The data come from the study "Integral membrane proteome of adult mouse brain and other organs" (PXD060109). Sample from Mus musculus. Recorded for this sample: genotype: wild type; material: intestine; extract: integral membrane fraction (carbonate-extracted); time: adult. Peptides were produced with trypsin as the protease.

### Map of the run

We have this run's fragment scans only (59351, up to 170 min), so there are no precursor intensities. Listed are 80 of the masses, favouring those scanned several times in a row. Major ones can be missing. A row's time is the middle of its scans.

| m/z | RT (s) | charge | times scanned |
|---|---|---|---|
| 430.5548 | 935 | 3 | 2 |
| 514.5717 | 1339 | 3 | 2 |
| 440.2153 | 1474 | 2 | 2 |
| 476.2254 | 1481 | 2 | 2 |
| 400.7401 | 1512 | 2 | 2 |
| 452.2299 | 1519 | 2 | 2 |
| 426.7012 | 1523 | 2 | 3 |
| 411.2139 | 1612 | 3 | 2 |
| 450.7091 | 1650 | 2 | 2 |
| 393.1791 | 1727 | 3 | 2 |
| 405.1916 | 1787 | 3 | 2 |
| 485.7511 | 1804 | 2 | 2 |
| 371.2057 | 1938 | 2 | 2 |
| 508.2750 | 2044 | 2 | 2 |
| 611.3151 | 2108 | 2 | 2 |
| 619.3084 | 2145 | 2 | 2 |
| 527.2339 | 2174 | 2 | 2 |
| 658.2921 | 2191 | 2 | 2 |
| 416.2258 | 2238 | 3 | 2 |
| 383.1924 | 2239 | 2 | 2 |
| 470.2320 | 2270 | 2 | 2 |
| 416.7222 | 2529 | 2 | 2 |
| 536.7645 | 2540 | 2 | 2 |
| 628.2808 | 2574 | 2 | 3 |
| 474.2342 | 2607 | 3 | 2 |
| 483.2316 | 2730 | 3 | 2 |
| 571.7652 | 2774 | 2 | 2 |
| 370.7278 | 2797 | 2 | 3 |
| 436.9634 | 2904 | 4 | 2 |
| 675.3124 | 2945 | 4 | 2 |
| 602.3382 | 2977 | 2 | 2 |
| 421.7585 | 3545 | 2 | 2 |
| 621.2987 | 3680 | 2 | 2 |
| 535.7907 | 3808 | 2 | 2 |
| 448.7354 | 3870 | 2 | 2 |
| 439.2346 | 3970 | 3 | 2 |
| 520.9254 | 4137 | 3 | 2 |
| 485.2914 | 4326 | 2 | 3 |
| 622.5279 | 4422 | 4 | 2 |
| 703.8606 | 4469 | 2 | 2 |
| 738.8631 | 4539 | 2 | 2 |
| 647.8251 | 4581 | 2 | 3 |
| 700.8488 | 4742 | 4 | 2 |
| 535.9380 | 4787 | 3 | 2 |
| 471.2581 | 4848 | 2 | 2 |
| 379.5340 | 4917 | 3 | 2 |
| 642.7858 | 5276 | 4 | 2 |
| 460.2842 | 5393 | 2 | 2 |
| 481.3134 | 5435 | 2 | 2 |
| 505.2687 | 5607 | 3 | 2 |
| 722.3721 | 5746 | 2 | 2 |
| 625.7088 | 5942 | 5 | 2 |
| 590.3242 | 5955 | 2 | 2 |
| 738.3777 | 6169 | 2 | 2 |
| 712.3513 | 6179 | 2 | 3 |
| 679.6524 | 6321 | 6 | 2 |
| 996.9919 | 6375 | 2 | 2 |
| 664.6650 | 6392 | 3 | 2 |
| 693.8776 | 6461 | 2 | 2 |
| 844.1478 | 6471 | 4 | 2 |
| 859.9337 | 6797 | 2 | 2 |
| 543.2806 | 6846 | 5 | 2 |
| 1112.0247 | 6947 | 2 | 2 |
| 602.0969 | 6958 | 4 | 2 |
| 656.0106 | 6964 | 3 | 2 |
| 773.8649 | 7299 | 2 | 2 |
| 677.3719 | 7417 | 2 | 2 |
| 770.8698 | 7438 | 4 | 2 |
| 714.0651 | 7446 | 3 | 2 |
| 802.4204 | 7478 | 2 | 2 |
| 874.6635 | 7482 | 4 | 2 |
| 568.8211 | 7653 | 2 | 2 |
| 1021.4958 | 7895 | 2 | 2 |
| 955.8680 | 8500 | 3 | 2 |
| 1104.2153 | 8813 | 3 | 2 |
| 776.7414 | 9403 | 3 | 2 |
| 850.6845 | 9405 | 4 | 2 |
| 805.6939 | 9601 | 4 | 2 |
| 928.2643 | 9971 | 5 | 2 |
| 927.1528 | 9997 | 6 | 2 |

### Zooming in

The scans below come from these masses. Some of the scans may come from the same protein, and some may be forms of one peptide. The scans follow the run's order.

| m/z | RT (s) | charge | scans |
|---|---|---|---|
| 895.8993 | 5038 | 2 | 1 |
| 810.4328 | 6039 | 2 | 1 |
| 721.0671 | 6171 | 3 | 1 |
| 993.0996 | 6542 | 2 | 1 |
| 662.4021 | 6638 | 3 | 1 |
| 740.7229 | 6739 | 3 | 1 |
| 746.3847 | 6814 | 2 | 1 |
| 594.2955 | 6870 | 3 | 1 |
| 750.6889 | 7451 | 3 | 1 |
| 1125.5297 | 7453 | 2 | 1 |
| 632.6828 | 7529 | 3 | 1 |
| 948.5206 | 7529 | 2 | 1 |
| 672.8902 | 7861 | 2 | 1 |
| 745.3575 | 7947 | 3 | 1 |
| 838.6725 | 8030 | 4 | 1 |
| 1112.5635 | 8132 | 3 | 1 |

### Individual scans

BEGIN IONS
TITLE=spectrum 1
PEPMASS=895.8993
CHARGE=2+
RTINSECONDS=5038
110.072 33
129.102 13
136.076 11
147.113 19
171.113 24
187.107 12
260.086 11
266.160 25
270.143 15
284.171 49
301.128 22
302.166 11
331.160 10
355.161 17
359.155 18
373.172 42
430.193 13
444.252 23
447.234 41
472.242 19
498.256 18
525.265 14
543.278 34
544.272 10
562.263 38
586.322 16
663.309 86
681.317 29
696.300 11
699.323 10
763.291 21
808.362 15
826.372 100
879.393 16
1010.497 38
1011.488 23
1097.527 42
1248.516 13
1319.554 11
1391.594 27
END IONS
Marked peaks:
147.11: y1 +K
284.17: y2 +H
447.23: y3 +Y
562.26: y4 +D
663.31: y5 +T
826.37: y6 +Y
1010.50: y8 +LA
1097.53: y9 +S
1248.52: y10 +C[Trioxidation]
1319.55: y11 +A
171.11: b2 +LG
373.17: b4 +SD
472.24: b5 +V
543.28: b6 +A
129.10: y1-H2O
266.16: y2-H2O
808.36: y6-H2O
879.39: y7-H2O
355.16: b4-H2O
525.27: b6-H2O
763.29: b8-H2O
260.09: int(GSD)
301.13: int(YH)
359.16: int(GSDV)
110.07: Imm-H
136.08: Imm-Y
Peptide matches: {"LGSDVAC[Trioxidation]SLAYTDYHK": 0.90}
From: 2-hydroxyacyl-CoA lyase 2 (Ilvbl, Q8BU33)

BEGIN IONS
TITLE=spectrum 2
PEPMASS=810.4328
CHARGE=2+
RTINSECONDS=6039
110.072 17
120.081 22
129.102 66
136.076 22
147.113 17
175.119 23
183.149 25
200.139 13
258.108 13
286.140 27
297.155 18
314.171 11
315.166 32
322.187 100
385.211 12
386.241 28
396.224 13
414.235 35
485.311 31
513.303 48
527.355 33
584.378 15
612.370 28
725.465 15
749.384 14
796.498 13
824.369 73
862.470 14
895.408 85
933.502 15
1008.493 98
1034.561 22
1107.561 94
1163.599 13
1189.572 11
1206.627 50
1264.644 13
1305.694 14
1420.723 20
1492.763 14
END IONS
Marked peaks:
175.12: y1 +R
322.19: y2 +F
824.37: y7
895.41: y8 +A
1008.49: y9 +L
1107.56: y10 +V
1206.63: y11 +V
1305.69: y12 +V
1420.72: y13 +D
200.14: b2 +KA
315.17: b3 +D
414.24: b4 +V
513.30: b5 +V
612.37: b6 +V
796.50: b8 +LA
297.16: b3-H2O
396.22: b4-H2O
386.24: a4
485.31: a5
584.38: a6
286.14: int(ADV)
314.17: int(DVV)
385.21: int(ADVV)
120.08: Imm-F
Peptide matches: {"KADVVVLAGAVC[Carbamidomethyl]DFR": 0.99}
From: 2-hydroxyacyl-CoA lyase 2 (Ilvbl, Q8BU33)

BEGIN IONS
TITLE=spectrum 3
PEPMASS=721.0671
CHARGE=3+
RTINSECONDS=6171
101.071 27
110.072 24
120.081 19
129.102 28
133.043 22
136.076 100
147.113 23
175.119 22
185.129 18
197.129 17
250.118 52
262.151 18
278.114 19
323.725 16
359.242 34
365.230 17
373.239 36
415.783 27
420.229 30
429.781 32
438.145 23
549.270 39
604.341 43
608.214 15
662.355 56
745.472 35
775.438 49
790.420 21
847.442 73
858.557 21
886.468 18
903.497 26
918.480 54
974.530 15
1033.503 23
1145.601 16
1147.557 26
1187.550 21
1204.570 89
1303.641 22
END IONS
Marked peaks:
175.12: y1 +R
262.15: y2 +S
604.34: y5 +TQI
790.42: y6 +W
847.44: y7 +G
918.48: y8 +A
1033.50: y9 +D
1147.56: y10 +N
1204.57: y11 +G
1303.64: y12 +V
365.23: b3 +HKV
745.47: b7
373.24: b7++
858.56: b8 +L
429.78: b8++
1187.55: y11-NH3
185.13: int(IA)
197.13: int(VP)
101.07: Imm-Q
110.07: Imm-H
Peptide matches: {"HKVPVIALVGNDAGWTQISR": 0.99}
From: 2-hydroxyacyl-CoA lyase 2 (Ilvbl, Q8BU33)
Probably mixed in: NYC[Carbamidomethyl]STVQYGNAQIIEC[Carbamidomethyl]LK (3+), giving y1 147.11, b2 278.11, y3 420.23, b3 438.15, y4 549.27, y5 662.36, y6 775.44, y7 903.50, y8 974.53, y10 1145.60

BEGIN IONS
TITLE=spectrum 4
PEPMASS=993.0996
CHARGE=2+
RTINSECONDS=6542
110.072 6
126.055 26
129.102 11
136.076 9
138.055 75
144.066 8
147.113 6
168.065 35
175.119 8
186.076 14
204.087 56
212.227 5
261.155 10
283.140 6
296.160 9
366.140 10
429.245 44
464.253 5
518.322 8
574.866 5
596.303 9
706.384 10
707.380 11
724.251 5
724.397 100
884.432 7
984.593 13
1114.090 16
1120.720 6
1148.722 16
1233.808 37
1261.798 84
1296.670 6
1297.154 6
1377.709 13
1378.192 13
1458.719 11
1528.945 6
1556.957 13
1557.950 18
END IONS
Marked peaks:
147.11: y1 +K
261.16: y2 +N
429.25: y4 +PA
724.40: y7 +PPT
518.32: b10++
1148.72: b11 +L
574.87: b11++
1261.80: b12 +L
1556.96: b15 +PPT
129.10: y1-H2O
706.38: y7-H2O
707.38: y7-NH3
1120.72: a11
1233.81: a12
984.59: parent-NH3++
283.14: int(PAN)
296.16: int(PPT)
464.25: int(PPTPA)
1557.95: b15 M+1
Peptide matches: {"RPLLVLGSQALLPPTPANK": 0.90}
From: 2-hydroxyacyl-CoA lyase 2 (Ilvbl, Q8BU33)

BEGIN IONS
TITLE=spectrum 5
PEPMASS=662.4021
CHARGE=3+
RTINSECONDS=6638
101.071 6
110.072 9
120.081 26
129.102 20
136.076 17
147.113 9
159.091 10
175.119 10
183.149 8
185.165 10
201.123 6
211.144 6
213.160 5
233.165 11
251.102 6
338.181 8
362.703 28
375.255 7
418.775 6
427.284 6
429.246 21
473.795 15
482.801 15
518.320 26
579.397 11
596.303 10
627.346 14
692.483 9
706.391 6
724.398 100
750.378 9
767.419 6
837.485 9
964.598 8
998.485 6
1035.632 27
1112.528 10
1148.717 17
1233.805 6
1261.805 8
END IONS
The same neutral mass as scan 4, in a different charge state, but 2 min later. Shared peaks include that scan's b10++, b11, b12, y1, y4 and y7.
Marked peaks:
147.11: y1 +K
429.25: y4 +PAN
627.35: y6 +PT
724.40: y7 +P
362.70: y7++
837.49: y8 +L
579.40: b5
692.48: b6 +L
375.26: b7++ +G
418.78: b8++ +S
964.60: b9 +Q
482.80: b9++
1035.63: b10 +A
518.32: b10++
1148.72: b11 +L
1261.81: b12 +L
129.10: y1-H2O
706.39: y7-H2O
175.12: b3-H2O++
473.80: b9-H2O++
1233.81: a12
183.15: int(PL-CO)
185.17: int(LV-CO)
211.14: int(PL)
213.16: int(LV)
101.07: Imm-Q
Peptide matches: {"RPLLVLGSQALLPPTPANK": 0.99}
From: 2-hydroxyacyl-CoA lyase 2 (Ilvbl, Q8BU33)

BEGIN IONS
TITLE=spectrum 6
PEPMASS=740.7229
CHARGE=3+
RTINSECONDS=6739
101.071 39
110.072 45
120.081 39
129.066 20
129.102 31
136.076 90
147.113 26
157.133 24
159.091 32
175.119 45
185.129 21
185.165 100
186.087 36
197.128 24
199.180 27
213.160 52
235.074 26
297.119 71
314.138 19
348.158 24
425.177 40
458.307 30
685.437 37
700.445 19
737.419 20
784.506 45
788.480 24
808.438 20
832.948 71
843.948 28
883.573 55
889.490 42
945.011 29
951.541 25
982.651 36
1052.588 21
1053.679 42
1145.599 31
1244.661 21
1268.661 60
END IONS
Marked peaks:
175.12: y1 +R
458.31: y4 +LIG
685.44: y6 +NI
784.51: y7 +V
883.57: y8 +V
1053.68: y10 +AV
832.95: y15++
889.49: y16++ +L
737.42: y14-NH3++
945.01: y17-NH3++
297.12: b3-H2O
425.18: b4-H2O
186.09: int(GQ)
101.07: Imm-Q
110.07: Imm-H
Peptide matches: {"EGQQLC[Propionamide]QDGHAVVVNILIGR": 0.35, "something unlisted": 0.65}
From: 2-hydroxyacyl-CoA lyase 2 (Ilvbl, Q8BU33), if the peptide is right

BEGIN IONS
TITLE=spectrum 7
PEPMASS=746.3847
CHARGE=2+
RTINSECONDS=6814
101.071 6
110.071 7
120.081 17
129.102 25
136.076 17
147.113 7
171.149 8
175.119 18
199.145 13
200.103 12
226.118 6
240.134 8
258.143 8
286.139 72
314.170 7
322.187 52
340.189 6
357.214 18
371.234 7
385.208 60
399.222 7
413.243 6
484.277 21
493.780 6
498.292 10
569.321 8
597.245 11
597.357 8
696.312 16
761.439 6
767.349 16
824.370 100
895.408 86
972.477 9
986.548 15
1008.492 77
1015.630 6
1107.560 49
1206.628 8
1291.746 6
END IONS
Against scan 2, the neutral mass is about 128.10 Da lighter. Shared peaks include scan 2's y1, y2, y7, y8, y9, y10 and y11. Shifted by that mass: that scan's b4 to 286.14 (b3 here), b5 to 385.21 (b4 here), b6 to 484.28 (b5 here).
Marked peaks:
175.12: y1 +R
322.19: y2 +F
597.25: y4 +C[Carbamidomethyl]D
696.31: y5 +V
767.35: y6 +A
824.37: y7 +G
895.41: y8 +A
1008.49: y9 +L
1107.56: y10 +V
1206.63: y11 +V
286.14: b3 +ADV
385.21: b4 +V
484.28: b5 +V
597.36: b6 +L
258.14: a3
357.21: a4
171.15: int(VV-CO)
199.15: int(VV)
200.10: int(AGA)
314.17: int(DVV)
120.08: Imm-F
Peptide matches: {"ADVVVLAGAVC[Carbamidomethyl]DFR": 0.99}
From: 2-hydroxyacyl-CoA lyase 2 (Ilvbl, Q8BU33)

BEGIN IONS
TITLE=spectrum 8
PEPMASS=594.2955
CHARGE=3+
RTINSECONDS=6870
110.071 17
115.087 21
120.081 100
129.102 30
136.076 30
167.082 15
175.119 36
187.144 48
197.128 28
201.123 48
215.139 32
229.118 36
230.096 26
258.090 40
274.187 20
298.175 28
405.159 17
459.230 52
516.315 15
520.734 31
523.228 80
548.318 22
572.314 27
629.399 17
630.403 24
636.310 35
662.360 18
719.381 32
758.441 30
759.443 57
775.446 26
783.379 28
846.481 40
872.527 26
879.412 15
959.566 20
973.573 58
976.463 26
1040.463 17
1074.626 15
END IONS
Marked peaks:
175.12: y1 +R
523.23: y5
636.31: y6 +L
783.38: y7 +F
1040.46: y9 +PC[Carbamidomethyl]
520.73: y9++
459.23: y5-CH4SO
572.31: y6-CH4SO
719.38: y7-CH4SO
879.41: y8-CH4SO
976.46: y9-CH4SO
115.09: a2
405.16: int(PC[Carbamidomethyl]F)
120.08: Imm-F
Peptide matches: {"AAVETLGVPC[Carbamidomethyl]FLGGM[Oxidation]SR": 0.90}
From: 2-hydroxyacyl-CoA lyase 2 (Ilvbl, Q8BU33)

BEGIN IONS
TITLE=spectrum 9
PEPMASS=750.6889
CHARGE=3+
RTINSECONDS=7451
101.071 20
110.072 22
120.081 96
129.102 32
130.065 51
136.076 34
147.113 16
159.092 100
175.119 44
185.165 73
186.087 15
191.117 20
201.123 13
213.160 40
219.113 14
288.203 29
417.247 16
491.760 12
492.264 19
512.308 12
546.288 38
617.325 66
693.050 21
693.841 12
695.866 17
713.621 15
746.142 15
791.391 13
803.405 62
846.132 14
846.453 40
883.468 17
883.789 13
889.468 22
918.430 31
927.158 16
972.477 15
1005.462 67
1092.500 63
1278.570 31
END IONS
Marked peaks:
175.12: y1 +R
288.20: y2 +L
417.25: y3 +E
546.29: y4 +E
617.33: y5 +A
803.41: y6 +W
918.43: y7 +D
1005.46: y8 +S
1092.50: y9 +S
1278.57: y10 +W
213.16: b2 +LV
512.31: b5 +EGL
972.48: b9
185.17: a2
186.09: int(QG)
101.07: Imm-Q
159.09: Imm-W
Peptide matches: {"LVEGLQGQM[Oxidation]WSSDWAEELR": 0.99}
From: 2-hydroxyacyl-CoA lyase 2 (Ilvbl, Q8BU33)

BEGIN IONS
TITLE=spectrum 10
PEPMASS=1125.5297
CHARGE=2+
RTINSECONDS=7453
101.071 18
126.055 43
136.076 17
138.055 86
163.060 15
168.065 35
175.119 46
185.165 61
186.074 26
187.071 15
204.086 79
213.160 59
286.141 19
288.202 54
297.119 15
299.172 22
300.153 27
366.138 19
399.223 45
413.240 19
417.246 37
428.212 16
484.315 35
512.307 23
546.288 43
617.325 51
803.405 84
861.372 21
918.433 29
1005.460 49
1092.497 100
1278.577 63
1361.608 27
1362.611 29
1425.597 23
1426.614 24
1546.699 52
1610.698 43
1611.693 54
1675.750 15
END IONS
The same neutral mass as scan 9, at another charge and at about the same time. Recurring here: that scan's y3, y4, y5, y6, y7, y8, y9 and y10.
Marked peaks:
175.12: y1 +R
288.20: y2 +L
417.25: y3 +E
546.29: y4 +E
617.33: y5 +A
803.41: y6 +W
918.43: y7 +D
1005.46: y8 +S
1092.50: y9 +S
1278.58: y10 +W
1425.60: y11 +M[Oxidation]
1610.70: y13 +GQ
213.16: b2 +LV
399.22: b4 +EG
512.31: b5 +L
1361.61: y11-CH4SO
1546.70: y13-CH4SO
861.37: y14-NH3++
185.17: a2
484.32: a5
187.07: int(EG)
286.14: int(VEG)
299.17: int(GLQ)
300.15: int(EGL)
428.21: int(EGLQ)
101.07: Imm-Q
1362.61: y11-CH4SO M+1
1611.69: y13 M+1
Peptide matches: {"LVEGLQGQM[Oxidation]WSSDWAEELR": 0.99}
From: 2-hydroxyacyl-CoA lyase 2 (Ilvbl, Q8BU33)

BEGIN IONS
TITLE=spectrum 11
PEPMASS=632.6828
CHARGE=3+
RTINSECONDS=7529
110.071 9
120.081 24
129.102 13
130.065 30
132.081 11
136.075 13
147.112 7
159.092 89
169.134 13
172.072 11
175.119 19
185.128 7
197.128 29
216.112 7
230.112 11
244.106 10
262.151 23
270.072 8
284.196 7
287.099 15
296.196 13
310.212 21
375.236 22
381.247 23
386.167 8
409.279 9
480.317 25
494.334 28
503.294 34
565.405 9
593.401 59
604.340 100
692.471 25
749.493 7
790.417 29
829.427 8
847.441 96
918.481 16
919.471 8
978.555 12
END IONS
Against scan 3, this peptide measures about 265.15 Da lighter. The peaks in common include scan 3's y1, y2, y5, y6, y7 and y8. Moved by the same mass: scan 3's b7 to 480.32 (b5 here), b8 to 593.40 (b6 here).
Marked peaks:
175.12: y1 +R
262.15: y2 +S
375.24: y3 +I
503.29: y4 +Q
604.34: y5 +T
790.42: y6 +W
847.44: y7 +G
918.48: y8 +A
197.13: b2 +VP
296.20: b3 +V
409.28: b4 +I
480.32: b5 +A
593.40: b6 +L
692.47: b7 +V
749.49: b8 +G
978.56: b10 +ND
829.43: y7-H2O
169.13: a2
565.41: a6
172.07: int(GN)
185.13: int(IA)
216.11: int(GW-CO)
230.11: int(TQ)
244.11: int(GW)
284.20: int(VIA)
287.10: int(GND)
310.21: int(PVI)
381.25: int(PVIA)
386.17: int(VGND)
494.33: int(PVIAL)
159.09: Imm-W
Peptide matches: {"VPVIALVGNDAGWTQISR": 0.99}
From: 2-hydroxyacyl-CoA lyase 2 (Ilvbl, Q8BU33)

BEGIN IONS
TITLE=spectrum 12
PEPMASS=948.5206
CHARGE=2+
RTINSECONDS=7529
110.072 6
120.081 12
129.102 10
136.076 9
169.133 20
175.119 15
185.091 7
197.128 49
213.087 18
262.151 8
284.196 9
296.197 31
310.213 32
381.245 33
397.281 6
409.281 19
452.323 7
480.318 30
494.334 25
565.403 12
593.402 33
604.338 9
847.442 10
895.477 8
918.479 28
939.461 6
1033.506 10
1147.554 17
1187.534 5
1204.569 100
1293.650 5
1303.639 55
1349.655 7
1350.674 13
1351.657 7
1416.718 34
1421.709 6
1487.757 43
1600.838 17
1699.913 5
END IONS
The same neutral mass as scan 11, at another charge and at about the same time. Shared peaks include that scan's b4, b5, b6, y1, y2, y5, y7 and y8.
Marked peaks:
175.12: y1 +R
262.15: y2 +S
604.34: y5 +TQI
847.44: y7 +GW
918.48: y8 +A
1033.51: y9 +D
1147.55: y10 +N
1204.57: y11 +G
1303.64: y12 +V
1416.72: y13 +L
1487.76: y14 +A
1600.84: y15 +I
1699.91: y16 +V
197.13: b2 +VP
296.20: b3 +V
409.28: b4 +I
480.32: b5 +A
593.40: b6 +L
1187.53: y11-NH3
169.13: a2
452.32: a5
565.40: a6
284.20: int(VIA)
310.21: int(PVI)
397.28: int(VIAL)
494.33: int(PVIAL)
Peptide matches: {"VPVIALVGNDAGWTQISR": 0.99}
From: 2-hydroxyacyl-CoA lyase 2 (Ilvbl, Q8BU33)

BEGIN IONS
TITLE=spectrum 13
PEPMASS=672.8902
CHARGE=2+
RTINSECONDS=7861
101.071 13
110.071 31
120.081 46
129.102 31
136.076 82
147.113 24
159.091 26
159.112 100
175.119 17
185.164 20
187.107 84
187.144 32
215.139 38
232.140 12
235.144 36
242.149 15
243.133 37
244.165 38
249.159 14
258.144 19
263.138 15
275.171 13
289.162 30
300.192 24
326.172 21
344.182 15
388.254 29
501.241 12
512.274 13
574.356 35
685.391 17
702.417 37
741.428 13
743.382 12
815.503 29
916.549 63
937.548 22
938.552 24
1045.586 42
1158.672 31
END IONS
Marked peaks:
147.11: y1 +K
275.17: y2 +Q
388.25: y3 +L
574.36: y5 +SV
702.42: y6 +Q
815.50: y7 +I
916.55: y8 +T
1045.59: y9 +E
1158.67: y10 +L
187.11: b2 +SV
300.19: b3 +L
129.10: y1-H2O
258.14: y2-NH3
685.39: y6-NH3
512.27: b5-H2O
159.11: a2
187.14: int(TI-CO)
215.14: int(TI)
242.15: int(IQ)
243.13: int(LE)
326.17: int(LET-H2O)
344.18: int(LET)
101.07: Imm-Q
Peptide matches: {"SVLETIQSVLQK": 0.99}
From: Aquaporin-7 (Aqp7, O54794)

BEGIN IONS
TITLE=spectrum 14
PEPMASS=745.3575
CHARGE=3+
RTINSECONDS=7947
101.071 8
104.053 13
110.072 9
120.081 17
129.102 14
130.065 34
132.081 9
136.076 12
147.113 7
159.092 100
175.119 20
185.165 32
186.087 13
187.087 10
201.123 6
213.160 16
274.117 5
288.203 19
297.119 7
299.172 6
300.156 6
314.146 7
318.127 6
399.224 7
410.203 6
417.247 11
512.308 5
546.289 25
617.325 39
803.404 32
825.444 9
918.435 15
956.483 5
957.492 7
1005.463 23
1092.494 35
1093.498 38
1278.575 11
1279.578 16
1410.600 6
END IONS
Compared with scan 10, this peptide measures about 15.99 Da lighter. The peaks in common include that scan's y3, y4, y5, y6, y7, y8, y9 and y10.
Marked peaks:
175.12: y1 +R
288.20: y2 +L
417.25: y3 +E
546.29: y4 +E
617.33: y5 +A
803.40: y6 +W
918.44: y7 +D
1005.46: y8 +S
1092.49: y9 +S
1278.58: y10 +W
213.16: b2 +LV
399.22: b4 +EG
512.31: b5 +L
825.44: b8 +QGQ
956.48: b9 +M
185.17: a2
186.09: int(QG)
274.12: int(WS)
299.17: int(GLQ)
300.16: int(EGL)
314.15: int(QGQ)
318.13: int(MW)
101.07: Imm-Q
104.05: Imm-M
159.09: Imm-W
1093.50: y9 M+1
1279.58: y10 M+1
Peptide matches: {"LVEGLQGQMWSSDWAEELR": 0.99}
From: 2-hydroxyacyl-CoA lyase 2 (Ilvbl, Q8BU33)

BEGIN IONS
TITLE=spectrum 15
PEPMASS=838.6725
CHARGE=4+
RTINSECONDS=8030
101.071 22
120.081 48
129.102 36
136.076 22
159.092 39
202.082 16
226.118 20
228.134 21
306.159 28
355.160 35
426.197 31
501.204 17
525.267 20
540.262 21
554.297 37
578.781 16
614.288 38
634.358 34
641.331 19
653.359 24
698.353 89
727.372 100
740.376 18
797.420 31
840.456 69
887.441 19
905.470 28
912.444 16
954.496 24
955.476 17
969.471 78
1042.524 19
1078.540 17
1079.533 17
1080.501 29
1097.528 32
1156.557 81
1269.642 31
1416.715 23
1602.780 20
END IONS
Marked peaks:
554.30: y4
641.33: y5 +S
698.35: y6 +G
797.42: y7 +V
912.44: y8 +D
969.47: y9 +G
1097.53: y10 +Q
501.20: b4
614.29: b5 +L
727.37: b6 +L
840.46: b7 +L
954.50: b8 +N
1156.56: b10 +SD
578.78: b10++
1269.64: b11 +I
1416.72: b12 +F
1602.78: b13 +W
1078.54: b18++
129.10: y1-H2O
634.36: y6-CH4SO
1080.50: y10-NH3
540.26: y10-H2O++
905.47: b15-H2O++
202.08: int(NS)
226.12: int(PQ)
228.13: int(LN)
355.16: int(PQE)
426.20: int(PQEA)
525.27: int(PQEAV)
101.07: Imm-Q
120.08: Imm-F
159.09: Imm-W
Peptide matches: {"NRDDLLLNSDIFWKPQEAVQGDVGSFM[Oxidation]IK": 0.99}
From: 2-hydroxyacyl-CoA lyase 2 (Ilvbl, Q8BU33)

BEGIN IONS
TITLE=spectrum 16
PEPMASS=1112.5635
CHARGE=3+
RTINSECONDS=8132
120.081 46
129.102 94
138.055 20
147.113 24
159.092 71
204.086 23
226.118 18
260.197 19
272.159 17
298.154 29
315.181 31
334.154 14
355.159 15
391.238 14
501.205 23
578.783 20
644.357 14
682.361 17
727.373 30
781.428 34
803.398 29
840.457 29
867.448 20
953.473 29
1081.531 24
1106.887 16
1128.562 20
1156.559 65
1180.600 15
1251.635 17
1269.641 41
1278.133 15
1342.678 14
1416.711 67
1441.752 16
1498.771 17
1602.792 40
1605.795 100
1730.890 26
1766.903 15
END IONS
Against scan 15, this peptide measures about 15.99 Da lighter. Shared peaks include scan 15's b4, b6, b7, b10, b10++, b11, b12 and b13. Moved by the same mass: that scan's y6 to 682.36, y7 to 781.43, y9 to 953.47, y10 to 1081.53.
Marked peaks:
147.11: y1 +K
260.20: y2 +I
391.24: y3 +M
682.36: y6 +GSF
781.43: y7 +V
953.47: y9 +GD
1081.53: y10 +Q
1180.60: y11 +V
1251.64: y12 +A
1605.80: y15 +PQE
803.40: y15++
867.45: y16++ +K
501.21: b4
727.37: b6 +LL
840.46: b7 +L
1156.56: b10 +NSD
578.78: b10++
1269.64: b11 +I
1416.71: b12 +F
1602.79: b13 +W
1730.89: b14 +K
1278.13: b22++
129.10: y1-H2O
1128.56: a10
1106.89: parent-NH3+++
226.12: int(PQ)
315.18: int(WK)
334.15: int(FW)
355.16: int(PQE)
120.08: Imm-F
159.09: Imm-W
Peptide matches: {"NRDDLLLNSDIFWKPQEAVQGDVGSFMIK": 0.99}
From: 2-hydroxyacyl-CoA lyase 2 (Ilvbl, Q8BU33)

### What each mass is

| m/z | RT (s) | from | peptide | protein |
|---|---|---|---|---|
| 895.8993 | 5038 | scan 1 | LGSDVAC[Trioxidation]SLAYTDYHK | Ilvbl |
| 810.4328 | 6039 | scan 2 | KADVVVLAGAVC[Carbamidomethyl]DFR | Ilvbl |
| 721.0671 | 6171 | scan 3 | HKVPVIALVGNDAGWTQISR | Ilvbl |
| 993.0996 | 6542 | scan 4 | RPLLVLGSQALLPPTPANK | Ilvbl |
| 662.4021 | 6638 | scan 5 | RPLLVLGSQALLPPTPANK | Ilvbl |
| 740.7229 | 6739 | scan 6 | EGQQLC[Propionamide]QDGHAVVVNILIGR (only a guess) | Ilvbl, if the peptide is right |
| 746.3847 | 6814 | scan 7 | ADVVVLAGAVC[Carbamidomethyl]DFR | Ilvbl |
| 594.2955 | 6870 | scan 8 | AAVETLGVPC[Carbamidomethyl]FLGGM[Oxidation]SR | Ilvbl |
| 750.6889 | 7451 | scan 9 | LVEGLQGQM[Oxidation]WSSDWAEELR | Ilvbl |
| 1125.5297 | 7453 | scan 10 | LVEGLQGQM[Oxidation]WSSDWAEELR | Ilvbl |
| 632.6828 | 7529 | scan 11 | VPVIALVGNDAGWTQISR | Ilvbl |
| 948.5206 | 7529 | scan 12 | VPVIALVGNDAGWTQISR | Ilvbl |
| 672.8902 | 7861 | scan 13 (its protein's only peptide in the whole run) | SVLETIQSVLQK | Aqp7 (rests on one peptide) |
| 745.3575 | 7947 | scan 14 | LVEGLQGQMWSSDWAEELR | Ilvbl |
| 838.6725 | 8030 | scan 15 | NRDDLLLNSDIFWKPQEAVQGDVGSFM[Oxidation]IK | Ilvbl |
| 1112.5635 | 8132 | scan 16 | NRDDLLLNSDIFWKPQEAVQGDVGSFMIK | Ilvbl |

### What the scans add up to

- Scans 1, 2, 3, 4, 5, 7, 8, 9, 10, 11, 12, 14, 15 and 16: 9 peptides of 2-hydroxyacyl-CoA lyase 2 (Ilvbl, Q8BU33). These scans cover residues 285-303, 306-322, 343-357, 376-423, 537-556 and 562-577 of its 632 residues. Scan 6 may belong here too.